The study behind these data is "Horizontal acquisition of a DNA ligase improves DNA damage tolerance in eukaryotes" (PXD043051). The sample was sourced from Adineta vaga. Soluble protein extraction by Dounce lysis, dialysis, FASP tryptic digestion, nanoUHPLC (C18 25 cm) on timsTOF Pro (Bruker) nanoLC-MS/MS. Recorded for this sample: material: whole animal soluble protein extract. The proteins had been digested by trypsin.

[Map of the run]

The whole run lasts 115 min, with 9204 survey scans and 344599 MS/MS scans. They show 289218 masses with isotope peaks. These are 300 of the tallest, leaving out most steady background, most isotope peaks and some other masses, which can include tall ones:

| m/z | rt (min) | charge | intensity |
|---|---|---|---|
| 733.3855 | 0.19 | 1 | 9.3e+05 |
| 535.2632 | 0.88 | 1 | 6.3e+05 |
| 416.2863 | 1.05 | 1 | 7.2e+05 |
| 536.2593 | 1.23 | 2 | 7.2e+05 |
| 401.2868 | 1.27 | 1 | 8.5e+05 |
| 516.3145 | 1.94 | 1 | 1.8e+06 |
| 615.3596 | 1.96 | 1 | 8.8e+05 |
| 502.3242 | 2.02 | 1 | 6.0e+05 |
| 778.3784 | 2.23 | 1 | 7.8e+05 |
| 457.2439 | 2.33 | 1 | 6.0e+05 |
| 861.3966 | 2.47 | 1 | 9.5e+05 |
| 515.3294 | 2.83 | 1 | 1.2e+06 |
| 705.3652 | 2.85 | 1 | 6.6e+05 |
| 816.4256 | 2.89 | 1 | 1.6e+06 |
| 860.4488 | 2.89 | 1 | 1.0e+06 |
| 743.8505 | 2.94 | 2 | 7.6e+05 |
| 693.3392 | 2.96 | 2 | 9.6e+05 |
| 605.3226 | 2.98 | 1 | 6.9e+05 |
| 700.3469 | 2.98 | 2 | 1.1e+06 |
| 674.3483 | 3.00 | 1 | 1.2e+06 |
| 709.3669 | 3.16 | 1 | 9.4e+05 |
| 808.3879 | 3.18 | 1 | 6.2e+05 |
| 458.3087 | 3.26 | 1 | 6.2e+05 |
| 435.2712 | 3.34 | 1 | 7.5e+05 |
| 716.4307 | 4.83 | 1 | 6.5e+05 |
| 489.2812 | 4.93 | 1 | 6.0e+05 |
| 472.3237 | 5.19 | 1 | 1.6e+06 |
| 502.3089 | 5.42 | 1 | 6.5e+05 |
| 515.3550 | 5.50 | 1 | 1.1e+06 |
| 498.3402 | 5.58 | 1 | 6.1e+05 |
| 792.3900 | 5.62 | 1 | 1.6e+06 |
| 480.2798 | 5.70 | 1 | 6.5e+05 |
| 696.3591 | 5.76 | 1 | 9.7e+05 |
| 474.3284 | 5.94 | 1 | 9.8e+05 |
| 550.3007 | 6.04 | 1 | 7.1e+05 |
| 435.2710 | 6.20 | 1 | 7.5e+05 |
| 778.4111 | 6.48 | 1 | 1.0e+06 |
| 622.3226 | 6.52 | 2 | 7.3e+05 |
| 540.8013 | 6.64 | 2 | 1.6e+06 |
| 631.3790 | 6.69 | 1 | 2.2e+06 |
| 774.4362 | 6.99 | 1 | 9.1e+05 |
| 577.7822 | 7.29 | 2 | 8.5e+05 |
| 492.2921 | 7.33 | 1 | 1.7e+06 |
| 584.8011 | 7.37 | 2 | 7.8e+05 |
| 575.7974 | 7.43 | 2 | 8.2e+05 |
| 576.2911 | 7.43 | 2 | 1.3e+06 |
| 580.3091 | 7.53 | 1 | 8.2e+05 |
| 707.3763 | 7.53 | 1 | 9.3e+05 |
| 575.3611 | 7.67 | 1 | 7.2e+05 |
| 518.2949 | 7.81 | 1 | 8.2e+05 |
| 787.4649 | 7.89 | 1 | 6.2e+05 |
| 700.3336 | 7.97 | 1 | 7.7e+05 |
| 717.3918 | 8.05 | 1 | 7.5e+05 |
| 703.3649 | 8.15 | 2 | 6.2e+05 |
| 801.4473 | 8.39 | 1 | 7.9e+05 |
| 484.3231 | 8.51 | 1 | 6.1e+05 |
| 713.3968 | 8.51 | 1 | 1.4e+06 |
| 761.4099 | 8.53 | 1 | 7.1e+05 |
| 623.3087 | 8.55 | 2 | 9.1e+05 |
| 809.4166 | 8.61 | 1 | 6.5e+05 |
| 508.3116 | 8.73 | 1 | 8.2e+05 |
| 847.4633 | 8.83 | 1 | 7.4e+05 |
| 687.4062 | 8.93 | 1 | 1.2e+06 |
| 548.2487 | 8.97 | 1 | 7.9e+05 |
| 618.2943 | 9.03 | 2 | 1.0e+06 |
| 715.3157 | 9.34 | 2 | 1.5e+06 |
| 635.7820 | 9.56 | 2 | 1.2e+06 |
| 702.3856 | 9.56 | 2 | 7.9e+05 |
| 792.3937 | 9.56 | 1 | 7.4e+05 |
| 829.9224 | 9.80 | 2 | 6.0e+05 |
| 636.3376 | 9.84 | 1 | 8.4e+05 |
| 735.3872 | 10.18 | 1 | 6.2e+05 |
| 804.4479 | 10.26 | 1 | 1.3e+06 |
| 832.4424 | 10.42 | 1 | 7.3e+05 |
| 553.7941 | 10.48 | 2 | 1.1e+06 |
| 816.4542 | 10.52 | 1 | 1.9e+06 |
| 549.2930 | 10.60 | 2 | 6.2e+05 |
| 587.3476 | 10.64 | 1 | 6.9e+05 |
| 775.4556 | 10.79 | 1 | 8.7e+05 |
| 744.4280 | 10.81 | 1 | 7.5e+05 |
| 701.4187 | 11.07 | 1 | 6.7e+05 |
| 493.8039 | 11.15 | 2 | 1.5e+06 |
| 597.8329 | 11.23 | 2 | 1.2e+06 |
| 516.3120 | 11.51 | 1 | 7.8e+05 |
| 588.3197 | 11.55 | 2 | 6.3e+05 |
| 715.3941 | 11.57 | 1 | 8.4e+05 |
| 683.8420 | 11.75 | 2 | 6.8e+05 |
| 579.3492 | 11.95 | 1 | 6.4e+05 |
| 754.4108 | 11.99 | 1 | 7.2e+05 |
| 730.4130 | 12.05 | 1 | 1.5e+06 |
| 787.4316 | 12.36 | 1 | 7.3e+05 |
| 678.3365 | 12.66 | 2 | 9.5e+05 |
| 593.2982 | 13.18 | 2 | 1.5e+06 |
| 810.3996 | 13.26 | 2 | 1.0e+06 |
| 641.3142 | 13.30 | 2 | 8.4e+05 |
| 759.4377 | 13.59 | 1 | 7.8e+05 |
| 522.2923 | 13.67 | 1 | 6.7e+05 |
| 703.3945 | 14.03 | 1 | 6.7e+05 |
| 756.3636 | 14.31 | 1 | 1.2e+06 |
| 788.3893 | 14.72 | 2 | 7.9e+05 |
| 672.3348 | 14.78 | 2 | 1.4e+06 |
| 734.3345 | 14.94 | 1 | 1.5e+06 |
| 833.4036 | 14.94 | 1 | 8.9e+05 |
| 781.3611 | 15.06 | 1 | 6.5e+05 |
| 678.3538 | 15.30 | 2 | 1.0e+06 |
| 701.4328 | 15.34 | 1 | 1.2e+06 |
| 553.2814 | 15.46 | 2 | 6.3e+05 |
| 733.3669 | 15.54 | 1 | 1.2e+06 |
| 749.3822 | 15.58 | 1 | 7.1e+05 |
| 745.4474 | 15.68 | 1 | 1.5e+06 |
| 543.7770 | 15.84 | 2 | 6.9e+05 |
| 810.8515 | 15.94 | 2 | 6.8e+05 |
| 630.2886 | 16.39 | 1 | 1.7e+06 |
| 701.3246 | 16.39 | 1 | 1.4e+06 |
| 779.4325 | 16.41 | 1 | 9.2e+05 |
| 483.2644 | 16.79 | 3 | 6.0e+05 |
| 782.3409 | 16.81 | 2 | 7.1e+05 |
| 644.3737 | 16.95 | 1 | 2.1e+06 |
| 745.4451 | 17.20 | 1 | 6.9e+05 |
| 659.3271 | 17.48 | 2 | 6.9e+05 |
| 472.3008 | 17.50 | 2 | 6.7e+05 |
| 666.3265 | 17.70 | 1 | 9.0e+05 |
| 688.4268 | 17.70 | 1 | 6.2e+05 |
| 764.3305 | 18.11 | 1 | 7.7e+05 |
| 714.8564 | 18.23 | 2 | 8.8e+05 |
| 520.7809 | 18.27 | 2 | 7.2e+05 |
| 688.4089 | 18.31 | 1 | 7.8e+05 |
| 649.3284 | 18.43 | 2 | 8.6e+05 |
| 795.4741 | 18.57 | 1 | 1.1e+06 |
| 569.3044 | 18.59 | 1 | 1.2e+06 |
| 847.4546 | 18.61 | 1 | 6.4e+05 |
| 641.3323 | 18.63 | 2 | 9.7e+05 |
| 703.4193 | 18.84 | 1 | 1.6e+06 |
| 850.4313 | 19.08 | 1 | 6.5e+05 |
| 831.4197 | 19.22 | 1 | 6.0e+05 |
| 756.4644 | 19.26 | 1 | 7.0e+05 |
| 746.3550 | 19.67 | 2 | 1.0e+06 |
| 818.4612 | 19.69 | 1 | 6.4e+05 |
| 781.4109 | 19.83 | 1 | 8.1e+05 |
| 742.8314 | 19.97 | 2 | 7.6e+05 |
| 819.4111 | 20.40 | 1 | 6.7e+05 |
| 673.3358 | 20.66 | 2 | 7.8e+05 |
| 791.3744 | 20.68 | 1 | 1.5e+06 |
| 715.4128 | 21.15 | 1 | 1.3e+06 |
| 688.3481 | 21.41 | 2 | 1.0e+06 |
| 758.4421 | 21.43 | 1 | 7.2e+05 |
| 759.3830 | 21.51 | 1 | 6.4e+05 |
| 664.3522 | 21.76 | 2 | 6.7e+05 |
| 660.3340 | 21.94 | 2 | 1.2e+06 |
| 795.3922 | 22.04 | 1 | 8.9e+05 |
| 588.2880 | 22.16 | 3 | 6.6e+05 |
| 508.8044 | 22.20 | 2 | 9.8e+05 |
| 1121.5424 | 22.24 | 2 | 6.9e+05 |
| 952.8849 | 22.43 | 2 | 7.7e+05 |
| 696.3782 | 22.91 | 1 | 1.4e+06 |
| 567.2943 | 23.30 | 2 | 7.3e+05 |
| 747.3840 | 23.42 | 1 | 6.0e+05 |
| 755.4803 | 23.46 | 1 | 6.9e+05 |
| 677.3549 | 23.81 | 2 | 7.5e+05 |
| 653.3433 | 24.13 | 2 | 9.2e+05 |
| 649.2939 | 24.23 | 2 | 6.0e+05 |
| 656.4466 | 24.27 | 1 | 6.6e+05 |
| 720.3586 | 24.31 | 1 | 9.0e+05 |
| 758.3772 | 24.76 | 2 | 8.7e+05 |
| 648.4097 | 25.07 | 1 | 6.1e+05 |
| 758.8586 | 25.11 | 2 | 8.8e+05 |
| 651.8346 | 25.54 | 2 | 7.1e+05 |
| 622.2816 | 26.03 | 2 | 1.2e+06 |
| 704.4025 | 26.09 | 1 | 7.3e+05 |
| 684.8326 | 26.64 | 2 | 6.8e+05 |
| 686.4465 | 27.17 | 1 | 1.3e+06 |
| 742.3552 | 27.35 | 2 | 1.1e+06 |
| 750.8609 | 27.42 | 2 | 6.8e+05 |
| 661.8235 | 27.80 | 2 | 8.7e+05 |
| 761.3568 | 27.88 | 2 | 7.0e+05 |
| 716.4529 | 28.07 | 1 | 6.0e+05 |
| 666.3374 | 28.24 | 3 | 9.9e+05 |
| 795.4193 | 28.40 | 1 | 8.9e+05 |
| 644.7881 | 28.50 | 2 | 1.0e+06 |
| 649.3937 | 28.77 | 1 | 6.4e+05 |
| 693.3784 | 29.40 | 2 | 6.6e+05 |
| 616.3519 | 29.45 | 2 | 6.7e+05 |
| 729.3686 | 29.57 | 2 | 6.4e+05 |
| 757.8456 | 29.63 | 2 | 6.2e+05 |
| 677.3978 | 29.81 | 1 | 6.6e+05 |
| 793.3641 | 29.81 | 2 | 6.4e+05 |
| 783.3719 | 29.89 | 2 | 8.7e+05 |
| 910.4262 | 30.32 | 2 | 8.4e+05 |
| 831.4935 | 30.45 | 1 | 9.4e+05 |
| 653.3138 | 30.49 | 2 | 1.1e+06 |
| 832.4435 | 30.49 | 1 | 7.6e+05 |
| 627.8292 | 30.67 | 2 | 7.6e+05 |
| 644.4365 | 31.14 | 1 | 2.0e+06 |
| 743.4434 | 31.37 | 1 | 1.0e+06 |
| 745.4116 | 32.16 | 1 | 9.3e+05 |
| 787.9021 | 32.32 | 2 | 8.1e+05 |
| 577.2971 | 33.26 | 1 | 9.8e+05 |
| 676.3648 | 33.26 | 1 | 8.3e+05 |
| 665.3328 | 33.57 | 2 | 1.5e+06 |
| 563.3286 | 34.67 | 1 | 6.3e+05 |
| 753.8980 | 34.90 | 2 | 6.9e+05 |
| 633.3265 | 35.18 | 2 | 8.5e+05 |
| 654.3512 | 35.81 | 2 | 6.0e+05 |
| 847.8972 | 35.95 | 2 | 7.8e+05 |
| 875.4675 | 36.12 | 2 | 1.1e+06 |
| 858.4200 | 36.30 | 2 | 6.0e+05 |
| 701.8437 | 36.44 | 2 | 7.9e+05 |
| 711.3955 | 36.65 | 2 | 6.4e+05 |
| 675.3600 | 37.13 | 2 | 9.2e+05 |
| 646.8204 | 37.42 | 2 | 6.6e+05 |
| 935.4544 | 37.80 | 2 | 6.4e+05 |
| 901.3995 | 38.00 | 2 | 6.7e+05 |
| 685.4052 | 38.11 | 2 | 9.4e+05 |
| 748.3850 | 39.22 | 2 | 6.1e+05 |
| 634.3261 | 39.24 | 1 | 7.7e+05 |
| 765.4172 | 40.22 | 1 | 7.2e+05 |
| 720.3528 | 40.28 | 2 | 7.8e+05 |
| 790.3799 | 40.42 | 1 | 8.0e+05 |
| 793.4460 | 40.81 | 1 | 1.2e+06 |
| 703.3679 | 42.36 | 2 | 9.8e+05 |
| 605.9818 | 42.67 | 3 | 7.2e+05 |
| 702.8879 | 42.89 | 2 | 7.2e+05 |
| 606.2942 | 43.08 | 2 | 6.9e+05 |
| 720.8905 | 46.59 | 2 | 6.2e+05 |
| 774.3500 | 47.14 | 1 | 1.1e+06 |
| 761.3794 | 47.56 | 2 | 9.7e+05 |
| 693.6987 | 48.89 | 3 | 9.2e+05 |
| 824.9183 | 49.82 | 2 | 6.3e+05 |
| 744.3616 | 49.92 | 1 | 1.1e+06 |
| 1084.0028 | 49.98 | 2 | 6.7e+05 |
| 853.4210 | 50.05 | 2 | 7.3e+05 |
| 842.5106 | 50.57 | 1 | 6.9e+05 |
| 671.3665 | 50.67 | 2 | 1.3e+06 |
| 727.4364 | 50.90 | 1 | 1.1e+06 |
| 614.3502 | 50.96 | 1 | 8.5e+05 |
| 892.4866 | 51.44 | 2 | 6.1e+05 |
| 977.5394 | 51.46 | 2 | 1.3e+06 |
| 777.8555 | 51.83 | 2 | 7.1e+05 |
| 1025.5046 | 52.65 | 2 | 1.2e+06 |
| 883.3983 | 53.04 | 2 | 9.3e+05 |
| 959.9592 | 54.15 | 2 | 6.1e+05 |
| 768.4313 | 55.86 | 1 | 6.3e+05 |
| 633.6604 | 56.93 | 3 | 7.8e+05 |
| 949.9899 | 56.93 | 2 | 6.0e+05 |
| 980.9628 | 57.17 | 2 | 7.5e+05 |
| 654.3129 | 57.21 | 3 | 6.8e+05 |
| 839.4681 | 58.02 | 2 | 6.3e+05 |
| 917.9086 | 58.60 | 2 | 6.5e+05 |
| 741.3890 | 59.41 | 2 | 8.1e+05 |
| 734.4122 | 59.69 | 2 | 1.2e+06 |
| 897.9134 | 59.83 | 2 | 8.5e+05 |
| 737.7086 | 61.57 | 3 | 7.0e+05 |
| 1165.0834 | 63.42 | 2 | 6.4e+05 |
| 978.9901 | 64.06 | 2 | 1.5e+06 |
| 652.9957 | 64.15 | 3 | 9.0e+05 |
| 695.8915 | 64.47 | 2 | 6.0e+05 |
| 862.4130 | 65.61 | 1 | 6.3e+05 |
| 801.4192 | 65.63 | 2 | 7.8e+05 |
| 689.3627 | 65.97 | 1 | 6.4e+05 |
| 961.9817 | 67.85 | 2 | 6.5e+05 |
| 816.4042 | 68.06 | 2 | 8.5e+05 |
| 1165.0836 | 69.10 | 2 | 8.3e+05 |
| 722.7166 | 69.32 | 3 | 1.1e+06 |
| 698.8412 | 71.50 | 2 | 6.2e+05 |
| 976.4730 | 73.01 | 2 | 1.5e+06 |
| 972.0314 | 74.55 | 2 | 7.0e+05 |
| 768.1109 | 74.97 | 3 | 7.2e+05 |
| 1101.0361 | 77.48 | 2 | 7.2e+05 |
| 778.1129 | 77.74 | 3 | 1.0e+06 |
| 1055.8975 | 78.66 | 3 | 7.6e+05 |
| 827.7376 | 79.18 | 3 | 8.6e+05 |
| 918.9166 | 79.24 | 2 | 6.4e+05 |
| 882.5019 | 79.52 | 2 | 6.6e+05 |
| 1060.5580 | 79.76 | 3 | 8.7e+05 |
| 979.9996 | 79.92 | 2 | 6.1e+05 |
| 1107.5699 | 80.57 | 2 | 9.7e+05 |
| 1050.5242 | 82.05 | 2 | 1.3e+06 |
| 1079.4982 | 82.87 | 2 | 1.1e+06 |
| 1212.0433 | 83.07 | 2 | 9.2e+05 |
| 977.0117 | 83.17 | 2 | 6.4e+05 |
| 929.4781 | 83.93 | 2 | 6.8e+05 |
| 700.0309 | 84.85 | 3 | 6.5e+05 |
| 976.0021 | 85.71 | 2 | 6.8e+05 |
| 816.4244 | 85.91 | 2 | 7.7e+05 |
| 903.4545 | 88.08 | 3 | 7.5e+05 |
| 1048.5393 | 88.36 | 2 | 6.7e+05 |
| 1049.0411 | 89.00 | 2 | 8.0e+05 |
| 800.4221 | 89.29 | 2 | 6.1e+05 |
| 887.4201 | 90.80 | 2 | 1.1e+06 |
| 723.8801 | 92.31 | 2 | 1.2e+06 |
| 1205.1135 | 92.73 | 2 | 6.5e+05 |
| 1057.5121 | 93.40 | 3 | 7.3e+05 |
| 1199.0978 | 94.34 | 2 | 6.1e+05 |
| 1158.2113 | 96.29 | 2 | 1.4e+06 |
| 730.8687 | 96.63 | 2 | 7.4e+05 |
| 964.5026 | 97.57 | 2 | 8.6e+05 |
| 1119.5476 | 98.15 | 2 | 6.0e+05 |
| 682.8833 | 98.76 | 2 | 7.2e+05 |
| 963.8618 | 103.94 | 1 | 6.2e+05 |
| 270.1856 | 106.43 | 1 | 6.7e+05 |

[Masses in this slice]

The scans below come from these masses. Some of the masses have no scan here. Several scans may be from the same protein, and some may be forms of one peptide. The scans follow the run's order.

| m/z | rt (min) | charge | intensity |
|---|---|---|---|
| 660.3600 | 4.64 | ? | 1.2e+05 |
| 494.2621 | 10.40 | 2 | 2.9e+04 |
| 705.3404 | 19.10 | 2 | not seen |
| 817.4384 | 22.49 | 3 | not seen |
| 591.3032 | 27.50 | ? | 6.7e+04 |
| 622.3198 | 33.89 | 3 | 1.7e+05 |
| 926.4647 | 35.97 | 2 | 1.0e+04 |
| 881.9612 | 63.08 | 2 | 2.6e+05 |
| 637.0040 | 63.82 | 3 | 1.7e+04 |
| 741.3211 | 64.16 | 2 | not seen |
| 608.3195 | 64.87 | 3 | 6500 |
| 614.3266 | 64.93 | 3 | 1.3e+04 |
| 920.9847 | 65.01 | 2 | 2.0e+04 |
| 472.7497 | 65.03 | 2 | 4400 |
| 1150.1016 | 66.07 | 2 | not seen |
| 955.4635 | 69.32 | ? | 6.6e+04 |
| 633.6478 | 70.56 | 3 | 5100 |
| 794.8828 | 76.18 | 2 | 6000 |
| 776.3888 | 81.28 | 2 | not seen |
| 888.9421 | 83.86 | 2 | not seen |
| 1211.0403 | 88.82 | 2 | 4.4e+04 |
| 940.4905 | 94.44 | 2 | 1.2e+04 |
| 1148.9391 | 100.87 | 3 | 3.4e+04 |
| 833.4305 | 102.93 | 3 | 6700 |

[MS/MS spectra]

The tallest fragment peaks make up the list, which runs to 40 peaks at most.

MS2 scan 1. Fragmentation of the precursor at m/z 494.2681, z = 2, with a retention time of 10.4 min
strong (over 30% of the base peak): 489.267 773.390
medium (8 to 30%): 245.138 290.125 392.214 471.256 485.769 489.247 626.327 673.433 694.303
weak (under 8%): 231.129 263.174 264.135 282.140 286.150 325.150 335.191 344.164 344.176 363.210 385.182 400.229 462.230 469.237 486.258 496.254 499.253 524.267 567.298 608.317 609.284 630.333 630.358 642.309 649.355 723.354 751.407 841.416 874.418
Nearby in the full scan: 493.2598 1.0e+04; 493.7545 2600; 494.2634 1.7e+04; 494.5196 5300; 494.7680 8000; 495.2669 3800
Peak identities: y3 = 335.191, y4 = 392.214, y5 = 489.267, y5^2 = 245.138, y6 = 626.327, y7 = 773.390, b8 = 841.416, y5-H2O = 471.256, y6-H2O = 608.317
Candidate: TLFHPGSTK, probability 0.99
Protein: Uncharacterized protein (EDS130_LOCUS3552, A0A813R1C8, Adineta ricciae)

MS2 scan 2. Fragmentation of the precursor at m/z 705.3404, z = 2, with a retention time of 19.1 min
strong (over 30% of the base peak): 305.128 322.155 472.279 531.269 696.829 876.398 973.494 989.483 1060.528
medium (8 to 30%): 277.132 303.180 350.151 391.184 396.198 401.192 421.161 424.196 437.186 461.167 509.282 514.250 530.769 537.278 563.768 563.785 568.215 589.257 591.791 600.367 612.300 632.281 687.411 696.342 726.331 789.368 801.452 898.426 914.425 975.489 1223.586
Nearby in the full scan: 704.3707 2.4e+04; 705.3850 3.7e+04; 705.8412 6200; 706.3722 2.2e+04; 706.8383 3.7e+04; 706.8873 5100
Peak identities: y4 = 472.279, y5 = 600.367, y6 = 687.411, y7 = 801.452, y9 = 973.494, y10 = 1060.528, y10^2 = 530.769, y11 = 1223.586, y11^2 = 612.300, b2 = 350.151, b3 = 437.186, b11^2 = 632.281, a2 = 322.155, p-H2O^2 = 696.342, p-NH3^2 = 696.829, y10^2 13C = 531.269
Candidate: WYSGDNSKPIDK, probability 0.99
Protein: NADP-dependent oxidoreductase domain-containing protein (EDS130_LOCUS8084, A0A813X9M3, Adineta ricciae)

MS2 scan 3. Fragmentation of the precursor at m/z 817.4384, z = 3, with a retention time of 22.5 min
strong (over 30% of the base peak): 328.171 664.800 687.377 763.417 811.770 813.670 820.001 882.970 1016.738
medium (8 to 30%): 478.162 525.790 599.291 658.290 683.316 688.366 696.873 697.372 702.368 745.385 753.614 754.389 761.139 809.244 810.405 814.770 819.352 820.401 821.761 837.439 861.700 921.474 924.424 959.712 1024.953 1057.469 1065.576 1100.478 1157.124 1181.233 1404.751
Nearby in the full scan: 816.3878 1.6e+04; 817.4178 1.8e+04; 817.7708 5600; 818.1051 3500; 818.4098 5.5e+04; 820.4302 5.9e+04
Peak identities: -
Candidate: no peptide assigned

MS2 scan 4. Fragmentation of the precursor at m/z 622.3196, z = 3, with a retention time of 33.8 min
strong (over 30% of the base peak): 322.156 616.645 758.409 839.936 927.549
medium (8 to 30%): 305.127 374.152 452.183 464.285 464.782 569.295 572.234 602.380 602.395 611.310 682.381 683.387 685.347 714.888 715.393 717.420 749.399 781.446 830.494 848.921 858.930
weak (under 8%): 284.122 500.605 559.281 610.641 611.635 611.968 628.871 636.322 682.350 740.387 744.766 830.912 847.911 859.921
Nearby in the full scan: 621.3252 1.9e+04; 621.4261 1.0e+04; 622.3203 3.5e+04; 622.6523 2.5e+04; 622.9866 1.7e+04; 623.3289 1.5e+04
Relative to scan 2, the neutral mass is about 455.27 Da heavier. Moved by the same mass, divided by the ion's charge: scan 2's b11^2 to 859.921 (b15^2 here), y4 to 927.549 (y8 here), y10^2 to 758.409 (y14^2 here), y11^2 to 839.936 (y15^2 here).
Peak identities: y5 = 602.380, y6 = 717.420, y7 = 830.494, y8 = 927.549, y8^2 = 464.285, y11^2 = 628.871, y13^2 = 714.888, y14^2 = 758.409, y15^2 = 839.936, b15^2 = 859.921, y14-H2O^2 = 749.399, a2 = 322.156, p-NH3^3 = 616.645, internal PIDKN(deam) = 569.295, internal PIDKN(deam)L = 682.381, y13^2 13C = 715.393
Candidate: WYSGDNSKPIDKN(deam)LVK, probability 0.95
Protein: NADP-dependent oxidoreductase domain-containing protein (EDS130_LOCUS8084, A0A813X9M3, Adineta ricciae)

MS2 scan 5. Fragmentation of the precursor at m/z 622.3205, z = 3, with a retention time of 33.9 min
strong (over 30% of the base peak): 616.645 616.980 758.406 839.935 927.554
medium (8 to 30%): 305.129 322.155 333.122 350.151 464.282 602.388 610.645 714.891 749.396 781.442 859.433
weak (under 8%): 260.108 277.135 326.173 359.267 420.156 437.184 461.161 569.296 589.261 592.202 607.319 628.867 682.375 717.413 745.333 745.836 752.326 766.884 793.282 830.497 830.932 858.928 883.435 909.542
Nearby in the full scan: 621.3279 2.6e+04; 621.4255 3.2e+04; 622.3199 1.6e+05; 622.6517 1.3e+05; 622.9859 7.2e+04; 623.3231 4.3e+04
Same precursor as scan 4 and at about the same time. The peaks in common include scan 4's y6, y7, y8, y8^2, y11^2, y13^2, y14^2 and y15^2.
Peak identities: y3 = 359.267, y5 = 602.388, y6 = 717.413, y7 = 830.497, y8 = 927.554, y8^2 = 464.282, y11^2 = 628.867, y13^2 = 714.891, y14^2 = 758.406, y15^2 = 839.935, b2 = 350.151, b3 = 437.184, y8-H2O = 909.542, y14-H2O^2 = 749.396, y15-H2O^2 = 830.932, b7-NH3 = 793.282, b13-NH3^2 = 745.333, a2 = 322.155, p-NH3^3 = 616.645, internal PID = 326.173, internal PIDKN(deam) = 569.296, internal PIDKN(deam)L = 682.375, p-NH3^3 13C = 616.980, b13-NH3^2 13C = 745.836
Candidate: WYSGDNSKPIDKN(deam)LVK, probability 0.98
Protein: NADP-dependent oxidoreductase domain-containing protein (EDS130_LOCUS8084, A0A813X9M3, Adineta ricciae)

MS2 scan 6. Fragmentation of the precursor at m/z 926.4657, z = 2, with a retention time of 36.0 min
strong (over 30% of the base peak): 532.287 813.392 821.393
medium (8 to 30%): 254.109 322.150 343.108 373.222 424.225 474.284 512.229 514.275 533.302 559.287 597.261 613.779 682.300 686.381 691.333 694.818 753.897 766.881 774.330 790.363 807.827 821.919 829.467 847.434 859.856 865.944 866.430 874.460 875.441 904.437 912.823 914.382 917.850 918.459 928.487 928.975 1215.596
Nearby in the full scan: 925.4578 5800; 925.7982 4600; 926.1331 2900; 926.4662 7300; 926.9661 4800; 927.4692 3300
Peak identities: -
Candidate: unknown

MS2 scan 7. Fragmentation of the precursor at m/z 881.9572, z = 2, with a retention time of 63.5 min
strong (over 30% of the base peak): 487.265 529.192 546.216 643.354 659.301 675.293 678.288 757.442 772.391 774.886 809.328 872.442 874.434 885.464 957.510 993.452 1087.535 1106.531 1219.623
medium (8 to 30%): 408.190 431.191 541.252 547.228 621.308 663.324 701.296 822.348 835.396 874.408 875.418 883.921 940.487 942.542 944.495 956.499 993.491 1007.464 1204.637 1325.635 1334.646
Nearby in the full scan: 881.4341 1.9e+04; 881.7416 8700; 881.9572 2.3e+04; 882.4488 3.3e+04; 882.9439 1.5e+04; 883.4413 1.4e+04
Peak identities: y4 = 487.265, y6 = 643.354, y9 = 942.542, y11 = 1204.637, y14^2 = 774.886, b9 = 1007.464
Candidate: ITQDTDFSVLGVTPNR, probability 0.90
Protein: Condensation domain-containing protein (IZO911_LOCUS22803, A0A814NYH4, Adineta steineri)

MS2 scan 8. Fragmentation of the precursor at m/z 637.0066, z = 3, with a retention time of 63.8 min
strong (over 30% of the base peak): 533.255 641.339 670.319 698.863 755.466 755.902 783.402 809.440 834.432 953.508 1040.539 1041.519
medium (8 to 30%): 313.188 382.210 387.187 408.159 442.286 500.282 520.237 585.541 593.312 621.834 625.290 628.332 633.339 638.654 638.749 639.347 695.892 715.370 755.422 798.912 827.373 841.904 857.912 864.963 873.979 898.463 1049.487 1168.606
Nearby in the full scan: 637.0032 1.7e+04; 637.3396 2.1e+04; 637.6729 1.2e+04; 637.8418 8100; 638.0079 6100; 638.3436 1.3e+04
Peak identities: y5 = 533.255, y6 = 670.319, y7 = 783.402, y9 = 953.508, y10 = 1040.539, y11 = 1168.606, y12^2 = 641.339, y13^2 = 698.863, y15^2 = 798.912, y16^2 = 834.432, y17^2 = 898.463, b3 = 313.188, b6 = 628.332, b4-H2O = 382.210, internal ASLD = 387.187
Candidate: LQASLDLQSGILHAAEDK, probability 0.99
Protein: PCI domain-containing protein (XAT740_LOCUS10208, A0A814CNQ4, Adineta ricciae)

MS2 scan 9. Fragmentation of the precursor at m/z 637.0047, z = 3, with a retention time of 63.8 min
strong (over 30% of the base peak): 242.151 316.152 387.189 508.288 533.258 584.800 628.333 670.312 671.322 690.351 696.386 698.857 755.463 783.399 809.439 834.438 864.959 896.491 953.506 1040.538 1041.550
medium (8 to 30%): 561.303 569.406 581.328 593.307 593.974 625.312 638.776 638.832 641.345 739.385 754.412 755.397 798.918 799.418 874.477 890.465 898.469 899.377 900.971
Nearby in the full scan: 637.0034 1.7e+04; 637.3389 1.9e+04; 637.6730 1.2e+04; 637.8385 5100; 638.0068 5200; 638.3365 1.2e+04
The same precursor as scan 8 and at about the same time. The peaks in common include that scan's y7, y9, y10, y12^2, y13^2, y15^2, y16^2 and y17^2.
Peak identities: y5 = 533.258, y6 = 670.312, y7 = 783.399, y8 = 896.491, y9 = 953.506, y10 = 1040.538, y11^2 = 584.800, y12^2 = 641.345, y13^2 = 698.857, y14^2 = 755.397, y15^2 = 798.918, y16^2 = 834.438, y17^2 = 898.469, b2 = 242.151, b6 = 628.333, y13-NH3^2 = 690.351, internal SLD = 316.152, internal ASLD = 387.189, y15^2 13C = 799.418
Candidate: LQASLDLQSGILHAAEDK, probability 0.99
Protein: PCI domain-containing protein (XAT740_LOCUS10208, A0A814CNQ4, Adineta ricciae)

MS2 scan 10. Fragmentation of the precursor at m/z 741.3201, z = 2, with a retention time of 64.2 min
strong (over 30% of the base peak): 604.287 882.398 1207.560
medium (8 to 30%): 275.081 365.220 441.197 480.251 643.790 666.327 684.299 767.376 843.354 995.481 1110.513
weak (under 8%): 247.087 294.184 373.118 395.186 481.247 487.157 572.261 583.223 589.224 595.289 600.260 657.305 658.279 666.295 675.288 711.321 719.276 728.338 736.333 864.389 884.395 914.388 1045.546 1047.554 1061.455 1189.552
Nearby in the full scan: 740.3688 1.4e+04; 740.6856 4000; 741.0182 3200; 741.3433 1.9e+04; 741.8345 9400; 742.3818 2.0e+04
Peak identities: y2 = 294.184, y3 = 365.220, y4 = 480.251, y5 = 666.327, y6 = 767.376, y7 = 882.398, y8 = 995.481, y9 = 1110.513, y10 = 1207.560, y10^2 = 604.287, y11^2 = 684.299, b2 = 275.081, b4 = 487.157, y7-H2O = 864.389, y10-H2O = 1189.552, y10-H2O^2 = 595.289, y11-H2O^2 = 675.288, b5-NH3 = 583.223, a2 = 247.087, internal C(cam)PD = 373.118, internal PDLN(deam) = 441.197
Candidate: NC(cam)PDLN(deam)TWDAFK, probability 0.99
Protein: Uncharacterized protein (EDS130_LOCUS3552, A0A813R1C8, Adineta ricciae)

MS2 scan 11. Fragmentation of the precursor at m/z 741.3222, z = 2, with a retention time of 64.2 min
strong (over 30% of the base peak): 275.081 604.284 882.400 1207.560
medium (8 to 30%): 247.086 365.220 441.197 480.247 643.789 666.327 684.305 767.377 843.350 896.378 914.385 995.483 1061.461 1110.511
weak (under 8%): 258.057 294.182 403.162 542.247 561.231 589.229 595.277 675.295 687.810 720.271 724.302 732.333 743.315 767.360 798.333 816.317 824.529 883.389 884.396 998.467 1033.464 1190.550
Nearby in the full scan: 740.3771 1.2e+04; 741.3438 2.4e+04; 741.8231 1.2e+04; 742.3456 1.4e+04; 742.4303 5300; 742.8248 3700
Same precursor as scan 10 and at about the same time. Recurring here: scan 10's y5, y6, y7, y8, y9, y10, y10^2 and y11^2.
Peak identities: y2 = 294.182, y3 = 365.220, y4 = 480.247, y5 = 666.327, y6 = 767.377, y7 = 882.400, y8 = 995.483, y9 = 1110.511, y10 = 1207.560, y10^2 = 604.284, y11^2 = 684.305, b2 = 275.081, b7 = 816.317, y10-NH3 = 1190.550, y10-H2O^2 = 595.277, y11-H2O^2 = 675.295, b2-NH3 = 258.057, a2 = 247.086, internal N(deam)TW = 403.162, internal PDLN(deam) = 441.197, internal PDLN(deam)T = 542.247
Candidate: NC(cam)PDLN(deam)TWDAFK, probability 0.99
Protein: Uncharacterized protein (EDS130_LOCUS3552, A0A813R1C8, Adineta ricciae)

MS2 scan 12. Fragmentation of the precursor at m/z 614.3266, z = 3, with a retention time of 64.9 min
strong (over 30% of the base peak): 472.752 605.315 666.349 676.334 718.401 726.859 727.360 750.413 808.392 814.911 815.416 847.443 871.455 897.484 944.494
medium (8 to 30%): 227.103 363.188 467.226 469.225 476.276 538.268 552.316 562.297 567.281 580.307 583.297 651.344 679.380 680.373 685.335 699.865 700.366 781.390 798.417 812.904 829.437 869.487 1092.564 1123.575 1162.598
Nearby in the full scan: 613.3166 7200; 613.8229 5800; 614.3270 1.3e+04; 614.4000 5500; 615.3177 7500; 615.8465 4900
Peak identities: y3 = 363.188, y4 = 476.276, y5 = 605.315, y6 = 718.401, y7 = 847.443, y8 = 944.494, y8^2 = 472.752, y10 = 1162.598, y12^2 = 699.865, y14^2 = 814.911, y15^2 = 871.455, b5 = 580.307, b6 = 679.380, b7 = 750.413, b8 = 897.484, b10 = 1123.575, b10^2 = 562.297, y7-H2O = 829.437, a5 = 552.316, a8 = 869.487, internal PE = 227.103, internal TEHV = 467.226, y12^2 13C = 700.366, y14^2 13C = 815.416
Candidate: VLTEHVAFPELEISEK, probability 0.99
Protein: Putative 2'-deoxynucleoside 5'-phosphate N-hydrolase 1 (OKA104_LOCUS28844, A0A819MTE6, Adineta steineri)

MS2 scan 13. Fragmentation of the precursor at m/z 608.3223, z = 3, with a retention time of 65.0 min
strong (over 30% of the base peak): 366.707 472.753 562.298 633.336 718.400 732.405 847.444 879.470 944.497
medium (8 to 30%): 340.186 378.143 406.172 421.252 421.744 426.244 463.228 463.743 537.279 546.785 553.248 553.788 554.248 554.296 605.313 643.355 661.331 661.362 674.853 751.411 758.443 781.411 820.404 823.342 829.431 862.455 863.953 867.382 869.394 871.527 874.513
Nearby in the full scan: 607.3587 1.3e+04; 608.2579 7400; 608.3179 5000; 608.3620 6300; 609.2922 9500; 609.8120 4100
Relative to scan 12, the neutral mass is about 18.01 Da lighter. Shared peaks include that scan's y5, y6, y7, y8 and y8^2. Shifted by that mass, divided by the ion's charge: that scan's b5 to 562.298, b6 to 661.362, b7 to 732.405, b8 to 879.470, y15^2 to 862.455.
Peak identities: y5 = 605.313, y6 = 718.400, y7 = 847.444, y8 = 944.497, y8^2 = 472.753, y15^2 = 862.455, b5 = 562.298, b6 = 661.362, b7 = 732.405, b7^2 = 366.707, b8 = 879.470, y7-H2O = 829.431, y8-H2O^2 = 463.743, y9-H2O^2 = 537.279, b6-H2O = 643.355, internal PEL = 340.186, internal LT(-h2o)EH = 463.228
Candidate: VLT(-h2o)EHVAFPELEISEK, probability 0.55; else VLTE(-h2o)HVAFPELEISEK, probability 0.30
The doubt is over which residue is modified.
Protein: Putative 2'-deoxynucleoside 5'-phosphate N-hydrolase 1 (OKA104_LOCUS28844, A0A819MTE6, Adineta steineri)

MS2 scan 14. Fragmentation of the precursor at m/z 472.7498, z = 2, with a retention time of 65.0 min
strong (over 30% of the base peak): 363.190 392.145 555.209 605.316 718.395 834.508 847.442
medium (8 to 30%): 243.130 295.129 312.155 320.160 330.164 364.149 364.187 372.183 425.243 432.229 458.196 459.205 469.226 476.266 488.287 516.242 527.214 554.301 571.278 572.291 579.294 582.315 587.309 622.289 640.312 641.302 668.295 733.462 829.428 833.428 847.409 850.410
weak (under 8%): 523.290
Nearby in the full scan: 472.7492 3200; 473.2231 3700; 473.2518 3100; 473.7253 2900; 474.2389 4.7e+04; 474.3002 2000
Relative to scan 12, this peptide measures about 896.47 Da lighter. The peaks in common include that scan's y3, y4, y5, y6 and y7.
Peak identities: y3 = 363.190, y4 = 476.266, y5 = 605.316, y6 = 718.395, y7 = 847.442, b4 = 469.226, b5 = 582.315, y5-H2O = 587.309, y7-H2O = 829.428, internal EIS-H2O = 312.155, internal EIS = 330.164, internal EISE = 459.205
Candidate: PELEISEK, probability 0.99
Protein: Putative 2'-deoxynucleoside 5'-phosphate N-hydrolase 1 (OKA104_LOCUS28844, A0A819MTE6, Adineta steineri)

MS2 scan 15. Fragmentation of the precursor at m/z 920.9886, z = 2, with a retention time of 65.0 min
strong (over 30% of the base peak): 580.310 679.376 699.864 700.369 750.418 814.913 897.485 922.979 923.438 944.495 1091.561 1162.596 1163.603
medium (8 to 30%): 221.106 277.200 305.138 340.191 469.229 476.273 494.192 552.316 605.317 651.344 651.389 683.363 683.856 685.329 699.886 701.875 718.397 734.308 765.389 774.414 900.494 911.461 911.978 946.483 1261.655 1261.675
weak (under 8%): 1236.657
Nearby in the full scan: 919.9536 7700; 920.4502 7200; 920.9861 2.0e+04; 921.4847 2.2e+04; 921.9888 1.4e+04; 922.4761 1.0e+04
The same neutral mass as scan 12, at another charge and at about the same time. Recurring here: scan 12's b8, y4, y5, y6, y8, y10, y12^2 and y14^2.
Peak identities: y4 = 476.273, y5 = 605.317, y6 = 718.397, y8 = 944.495, y9 = 1091.561, y10 = 1162.596, y11 = 1261.675, y12^2 = 699.864, y14^2 = 814.913, b5 = 580.310, b6 = 679.376, b7 = 750.418, b8 = 897.485, b11 = 1236.657, b12^2 = 683.363, b14-H2O^2 = 774.414, a5 = 552.316, p-H2O^2 = 911.978, internal PELE = 469.229, y12^2 13C = 700.369, y10 13C = 1163.603
Candidate: VLTEHVAFPELEISEK, probability 0.99
Protein: Putative 2'-deoxynucleoside 5'-phosphate N-hydrolase 1 (OKA104_LOCUS28844, A0A819MTE6, Adineta steineri)

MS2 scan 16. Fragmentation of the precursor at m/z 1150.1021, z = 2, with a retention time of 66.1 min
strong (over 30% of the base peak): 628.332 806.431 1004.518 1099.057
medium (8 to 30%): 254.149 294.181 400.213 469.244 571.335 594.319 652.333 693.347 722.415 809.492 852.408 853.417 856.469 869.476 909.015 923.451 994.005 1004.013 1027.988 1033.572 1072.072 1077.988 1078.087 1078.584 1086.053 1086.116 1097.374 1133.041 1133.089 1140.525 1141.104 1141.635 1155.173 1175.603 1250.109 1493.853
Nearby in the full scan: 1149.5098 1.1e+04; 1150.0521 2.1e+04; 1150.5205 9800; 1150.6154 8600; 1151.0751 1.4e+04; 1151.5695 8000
Relative to scan 8, the neutral mass is about 390.19 Da heavier. Recurring here: that scan's b6. Moved by the same mass, divided by the ion's charge: that scan's y5 to 923.451 (y8 here), y15^2 to 994.005 (y18^2 here).
Peak identities: y2 = 294.181, y5 = 652.333, y7 = 852.408, y8 = 923.451, y18^2 = 994.005, b4 = 400.213, b6 = 628.332, b8 = 869.476, p-H2O^2 = 1141.104
Candidate: LQASLDLQSGILHAAEDKDFK, probability 0.90
Protein: PCI domain-containing protein (XAT740_LOCUS10208, A0A814CNQ4, Adineta ricciae)

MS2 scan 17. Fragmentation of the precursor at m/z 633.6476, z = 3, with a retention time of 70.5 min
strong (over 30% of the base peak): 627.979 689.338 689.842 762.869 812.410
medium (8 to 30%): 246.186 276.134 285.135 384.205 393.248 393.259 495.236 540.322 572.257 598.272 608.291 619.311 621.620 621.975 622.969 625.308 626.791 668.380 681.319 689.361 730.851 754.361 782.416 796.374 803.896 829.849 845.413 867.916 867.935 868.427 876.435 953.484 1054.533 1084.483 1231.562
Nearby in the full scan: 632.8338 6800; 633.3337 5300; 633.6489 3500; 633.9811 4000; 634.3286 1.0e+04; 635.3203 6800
Peak identities: y2 = 246.186, y3 = 393.248, y4 = 540.322, y5 = 668.380, y6 = 782.416, y8 = 953.484, y9 = 1054.533, y11^2 = 689.338, y12^2 = 762.869, y13^2 = 812.410, y14^2 = 876.435, b2 = 276.134, b6 = 845.413, b10 = 1231.562, y12-NH3^2 = 754.361, y13-NH3^2 = 803.896, b14-H2O^2 = 867.916, p-NH3^3 = 627.979, internal FH = 285.135, internal VFH = 384.205, y11^2 13C = 689.842
Candidate: FQVFHWTGNNQFFVK, probability 0.99
Protein: a variant or close relative of Oxidation resistance protein 1 (XAT740_LOCUS7645, A0A813Z348, Adineta ricciae)

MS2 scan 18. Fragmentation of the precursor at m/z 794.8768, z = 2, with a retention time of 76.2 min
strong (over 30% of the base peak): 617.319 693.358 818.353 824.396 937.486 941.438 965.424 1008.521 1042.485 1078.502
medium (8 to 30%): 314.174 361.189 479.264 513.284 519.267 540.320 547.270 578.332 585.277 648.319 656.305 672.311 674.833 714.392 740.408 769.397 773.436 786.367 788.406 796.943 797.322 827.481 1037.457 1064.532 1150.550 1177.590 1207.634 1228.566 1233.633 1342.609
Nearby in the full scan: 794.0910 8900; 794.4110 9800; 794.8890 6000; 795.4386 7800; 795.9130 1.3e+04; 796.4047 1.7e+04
Peak identities: y4 = 540.320, y9 = 1042.485, y10 = 1228.566, y11 = 1342.609, b3 = 361.189, b4 = 547.270, p-NH3^2 = 786.367
Candidate: VFNWSGDNEFFVK, probability 0.90
Protein: Oxidation resistance protein 1 (XAT740_LOCUS7645, A0A813Z348, Adineta ricciae)

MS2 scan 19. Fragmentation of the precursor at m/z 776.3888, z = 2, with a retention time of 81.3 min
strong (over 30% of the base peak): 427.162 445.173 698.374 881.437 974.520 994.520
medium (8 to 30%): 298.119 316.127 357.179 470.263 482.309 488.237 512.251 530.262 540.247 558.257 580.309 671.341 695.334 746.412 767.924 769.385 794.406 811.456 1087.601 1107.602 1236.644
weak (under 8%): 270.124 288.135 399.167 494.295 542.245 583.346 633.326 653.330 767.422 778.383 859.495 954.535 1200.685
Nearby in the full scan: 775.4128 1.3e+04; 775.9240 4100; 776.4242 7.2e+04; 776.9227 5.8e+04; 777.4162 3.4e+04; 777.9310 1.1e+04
Peak identities: y4 = 580.309, y5 = 695.334, y6 = 794.406, y7 = 881.437, y8 = 994.520, y9 = 1107.602, y10 = 1236.644, b2 = 316.127, b3 = 445.173, b4 = 558.257, b5 = 671.341, b2-H2O = 298.119, b3-H2O = 427.162, b4-H2O = 540.247, b5-H2O = 653.330, a2 = 288.135, a4 = 530.262
Candidate: EWEIISVDEIYR, probability 0.99
Protein: Oxidation resistance protein 1 (XAT740_LOCUS7645, A0A813Z348, Adineta ricciae)

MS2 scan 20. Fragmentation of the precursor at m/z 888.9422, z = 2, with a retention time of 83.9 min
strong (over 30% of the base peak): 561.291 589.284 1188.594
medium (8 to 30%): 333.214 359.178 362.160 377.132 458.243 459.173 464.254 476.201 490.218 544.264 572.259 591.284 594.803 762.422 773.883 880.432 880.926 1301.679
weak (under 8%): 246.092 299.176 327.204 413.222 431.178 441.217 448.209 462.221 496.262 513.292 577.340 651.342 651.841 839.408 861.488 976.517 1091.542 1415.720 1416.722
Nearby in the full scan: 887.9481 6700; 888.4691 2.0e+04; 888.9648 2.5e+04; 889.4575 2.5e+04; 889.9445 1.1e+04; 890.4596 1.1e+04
Peak identities: y3 = 333.214, y4 = 464.254, y5 = 577.340, y7 = 762.422, y8 = 861.488, y9 = 976.517, y10 = 1091.542, y11 = 1188.594, y11^2 = 594.803, y12 = 1301.679, y12^2 = 651.342, y13 = 1415.720, y14^2 = 773.883, y15^2 = 839.408, b3 = 362.160, b4 = 476.201, b5 = 589.284, b4-NH3 = 459.173, b5-NH3 = 572.259, a4 = 448.209, a5 = 561.291, p-NH3^2 = 880.432, internal MN = 246.092, internal MNL = 359.178, internal MMN = 377.132, internal MMNL = 490.218, y12^2 13C = 651.841, p-NH3^2 13C = 880.926, y13 13C = 1416.722
Candidate: VMMNLPDDVNALMSVK, probability 0.99
Protein: PCI domain-containing protein (XAT740_LOCUS10208, A0A814CNQ4, Adineta ricciae)

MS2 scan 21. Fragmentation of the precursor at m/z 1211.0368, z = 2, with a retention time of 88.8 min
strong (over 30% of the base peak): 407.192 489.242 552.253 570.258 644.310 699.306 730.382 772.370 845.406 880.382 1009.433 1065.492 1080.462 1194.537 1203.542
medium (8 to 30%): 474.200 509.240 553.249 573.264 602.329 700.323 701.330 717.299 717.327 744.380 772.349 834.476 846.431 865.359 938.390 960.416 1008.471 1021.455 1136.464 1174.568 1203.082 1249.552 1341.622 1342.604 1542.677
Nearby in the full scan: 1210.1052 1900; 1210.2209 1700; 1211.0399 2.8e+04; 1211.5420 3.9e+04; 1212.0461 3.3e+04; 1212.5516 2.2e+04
Peak identities: y4 = 489.242, y5 = 602.329, y6 = 730.382, y7 = 845.406, y8 = 1008.471, y9 = 1065.492, y10 = 1194.537, y11 = 1341.622, b4 = 407.192, b5 = 570.258, b6 = 717.327, b7 = 880.382, b8 = 1009.433, b9 = 1080.462, b5-H2O = 552.253, b6-H2O = 699.306, internal YFY = 474.200
Candidate: TAFSYFYEAFEGYDQINNNK, probability 0.99
Protein: PCI domain-containing protein (XAT740_LOCUS10208, A0A814CNQ4, Adineta ricciae)

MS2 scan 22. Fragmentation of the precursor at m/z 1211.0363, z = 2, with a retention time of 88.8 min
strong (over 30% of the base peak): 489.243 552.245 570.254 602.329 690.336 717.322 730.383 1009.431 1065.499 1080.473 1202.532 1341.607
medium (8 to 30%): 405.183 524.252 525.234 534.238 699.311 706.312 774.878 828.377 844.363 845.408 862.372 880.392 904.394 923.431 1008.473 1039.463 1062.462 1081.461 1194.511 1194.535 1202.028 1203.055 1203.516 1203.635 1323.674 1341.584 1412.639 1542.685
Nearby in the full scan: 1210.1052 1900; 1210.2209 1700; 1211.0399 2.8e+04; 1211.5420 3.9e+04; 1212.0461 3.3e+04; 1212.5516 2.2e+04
The same precursor as scan 21 and at about the same time. Shared peaks include scan 21's y4, y5, y6, y7, y8, y9, y10 and y11.
Peak identities: y4 = 489.243, y5 = 602.329, y6 = 730.383, y7 = 845.408, y8 = 1008.473, y9 = 1065.499, y10 = 1194.535, y11 = 1341.607, y12 = 1412.639, b5 = 570.254, b6 = 717.322, b7 = 880.392, b8 = 1009.431, b9 = 1080.473, y7-NH3 = 828.377, y14-NH3^2 = 844.363, b5-H2O = 552.245, b6-H2O = 699.311, b7-H2O = 862.372, b9-H2O = 1062.462, p-H2O^2 = 1202.028, p-NH3^2 = 1202.532
Candidate: TAFSYFYEAFEGYDQINNNK, probability 0.99
Protein: PCI domain-containing protein (XAT740_LOCUS10208, A0A814CNQ4, Adineta ricciae)

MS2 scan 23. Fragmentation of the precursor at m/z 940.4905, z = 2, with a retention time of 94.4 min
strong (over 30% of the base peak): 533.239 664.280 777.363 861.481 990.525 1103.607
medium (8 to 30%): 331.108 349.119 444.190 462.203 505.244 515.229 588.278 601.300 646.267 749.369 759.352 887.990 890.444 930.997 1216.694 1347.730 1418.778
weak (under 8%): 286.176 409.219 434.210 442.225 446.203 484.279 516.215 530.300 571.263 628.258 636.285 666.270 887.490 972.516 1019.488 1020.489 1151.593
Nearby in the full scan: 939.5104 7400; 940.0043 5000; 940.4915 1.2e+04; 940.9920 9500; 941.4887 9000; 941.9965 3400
Peak identities: y3 = 409.219, y7 = 861.481, y8 = 990.525, y9 = 1103.607, y10 = 1216.694, y11 = 1347.730, y12 = 1418.778, b3 = 349.119, b4 = 462.203, b5 = 533.239, b6 = 664.280, b7 = 777.363, b8 = 890.444, b9 = 1019.488, y8-H2O = 972.516, b3-H2O = 331.108, b4-H2O = 444.190, b5-H2O = 515.229, b6-H2O = 646.267, b7-H2O = 759.352, a4 = 434.210, a5 = 505.244, a6 = 636.285, a7 = 749.369, internal TLA = 286.176, b9 13C = 1020.489
Candidate: SC(cam)TLAMLIEPIELYAR, probability 0.99
Protein: Annexin (EDS130_LOCUS1472, A0A813N9X7, Adineta ricciae)

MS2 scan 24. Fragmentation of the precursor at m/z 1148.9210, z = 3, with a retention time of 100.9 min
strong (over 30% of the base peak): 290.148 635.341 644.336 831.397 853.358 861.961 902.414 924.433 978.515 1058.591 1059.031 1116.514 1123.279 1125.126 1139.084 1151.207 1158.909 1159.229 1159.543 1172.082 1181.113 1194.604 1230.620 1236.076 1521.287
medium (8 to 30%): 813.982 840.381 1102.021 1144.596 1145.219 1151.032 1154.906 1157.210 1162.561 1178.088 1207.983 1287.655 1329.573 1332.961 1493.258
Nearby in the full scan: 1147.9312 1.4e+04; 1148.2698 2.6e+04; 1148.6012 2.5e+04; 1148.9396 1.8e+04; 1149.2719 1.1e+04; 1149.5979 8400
Peak identities: -
Candidate: unidentified

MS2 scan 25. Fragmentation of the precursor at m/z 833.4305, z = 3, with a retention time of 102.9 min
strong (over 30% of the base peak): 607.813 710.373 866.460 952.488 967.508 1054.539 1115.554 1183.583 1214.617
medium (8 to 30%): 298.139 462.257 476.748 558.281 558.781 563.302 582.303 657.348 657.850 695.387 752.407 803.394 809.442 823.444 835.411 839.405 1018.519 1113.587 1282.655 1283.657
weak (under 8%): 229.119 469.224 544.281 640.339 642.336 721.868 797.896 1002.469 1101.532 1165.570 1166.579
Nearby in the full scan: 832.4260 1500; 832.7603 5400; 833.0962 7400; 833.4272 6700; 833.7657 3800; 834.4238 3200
Peak identities: -
Candidate: unidentified

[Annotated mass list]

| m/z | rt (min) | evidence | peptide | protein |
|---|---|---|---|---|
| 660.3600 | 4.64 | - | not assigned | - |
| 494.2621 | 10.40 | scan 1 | TLFHPGSTK | Uncharacterized protein (A0A813R1C8) |
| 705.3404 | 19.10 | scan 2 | WYSGDNSKPIDK | NADP-dependent oxidoreductase domain-containing protein (A0A813X9M3) |
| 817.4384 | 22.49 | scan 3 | not assigned | - |
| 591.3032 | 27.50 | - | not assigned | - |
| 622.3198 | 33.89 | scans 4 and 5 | WYSGDNSKPIDKN(deam)LVK | NADP-dependent oxidoreductase domain-containing protein (A0A813X9M3) |
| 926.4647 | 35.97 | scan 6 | not assigned | - |
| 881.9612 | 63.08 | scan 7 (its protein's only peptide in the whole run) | ITQDTDFSVLGVTPNR | Condensation domain-containing protein (A0A814NYH4) (rests on one peptide) |
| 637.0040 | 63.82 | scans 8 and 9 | LQASLDLQSGILHAAEDK | PCI domain-containing protein (A0A814CNQ4) |
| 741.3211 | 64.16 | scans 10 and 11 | NC(cam)PDLN(deam)TWDAFK | Uncharacterized protein (A0A813R1C8) |
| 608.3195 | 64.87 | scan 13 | VLT(-h2o)EHVAFPELEISEK (site uncertain) | Putative 2'-deoxynucleoside 5'-phosphate N-hydrolase 1 (A0A819MTE6) |
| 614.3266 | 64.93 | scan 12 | VLTEHVAFPELEISEK | Putative 2'-deoxynucleoside 5'-phosphate N-hydrolase 1 (A0A819MTE6) |
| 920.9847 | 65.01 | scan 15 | VLTEHVAFPELEISEK | Putative 2'-deoxynucleoside 5'-phosphate N-hydrolase 1 (A0A819MTE6) |
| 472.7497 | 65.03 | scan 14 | PELEISEK | Putative 2'-deoxynucleoside 5'-phosphate N-hydrolase 1 (A0A819MTE6) |
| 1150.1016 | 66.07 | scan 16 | LQASLDLQSGILHAAEDKDFK | PCI domain-containing protein (A0A814CNQ4) |
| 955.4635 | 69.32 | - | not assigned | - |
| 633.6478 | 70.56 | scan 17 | FQVFHWTGNNQFFVK | a variant or close relative of Oxidation resistance protein 1 (A0A813Z348) |
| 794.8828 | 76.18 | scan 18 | VFNWSGDNEFFVK | Oxidation resistance protein 1 (A0A813Z348) |
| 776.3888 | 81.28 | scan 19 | EWEIISVDEIYR | Oxidation resistance protein 1 (A0A813Z348) |
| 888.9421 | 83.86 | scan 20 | VMMNLPDDVNALMSVK | PCI domain-containing protein (A0A814CNQ4) |
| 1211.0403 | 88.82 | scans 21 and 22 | TAFSYFYEAFEGYDQINNNK | PCI domain-containing protein (A0A814CNQ4) |
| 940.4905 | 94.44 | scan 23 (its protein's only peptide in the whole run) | SC(cam)TLAMLIEPIELYAR | Annexin (A0A813N9X7) (rests on one peptide) |
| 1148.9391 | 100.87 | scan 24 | not assigned | - |
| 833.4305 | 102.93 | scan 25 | not assigned | - |

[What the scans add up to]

- Scans 1, 10 and 11: 2 peptides of Uncharacterized protein (EDS130_LOCUS3552, A0A813R1C8, Adineta ricciae). These scans cover residues 120-131 and 188-196 of its 289 residues.
- Scans 2, 4 and 5: 2 peptides of NADP-dependent oxidoreductase domain-containing protein (EDS130_LOCUS8084, A0A813X9M3, Adineta ricciae). These scans cover residues 25-40 of its 297 residues.
- Scans 8, 9, 16, 20, 21 and 22: 4 peptides of PCI domain-containing protein (XAT740_LOCUS10208, A0A814CNQ4, Adineta ricciae). These scans cover residues 216-256 and 269-284 of its 432 residues.
- Scans 12, 13, 14 and 15: 2 peptides of Putative 2'-deoxynucleoside 5'-phosphate N-hydrolase 1 (OKA104_LOCUS28844, A0A819MTE6, Adineta steineri). These scans cover residues 32-47 of its 146 residues.
- Scans 17, 18 and 19: 3 peptides of Oxidation resistance protein 1 (XAT740_LOCUS7645, A0A813Z348, Adineta ricciae) or of its close relatives.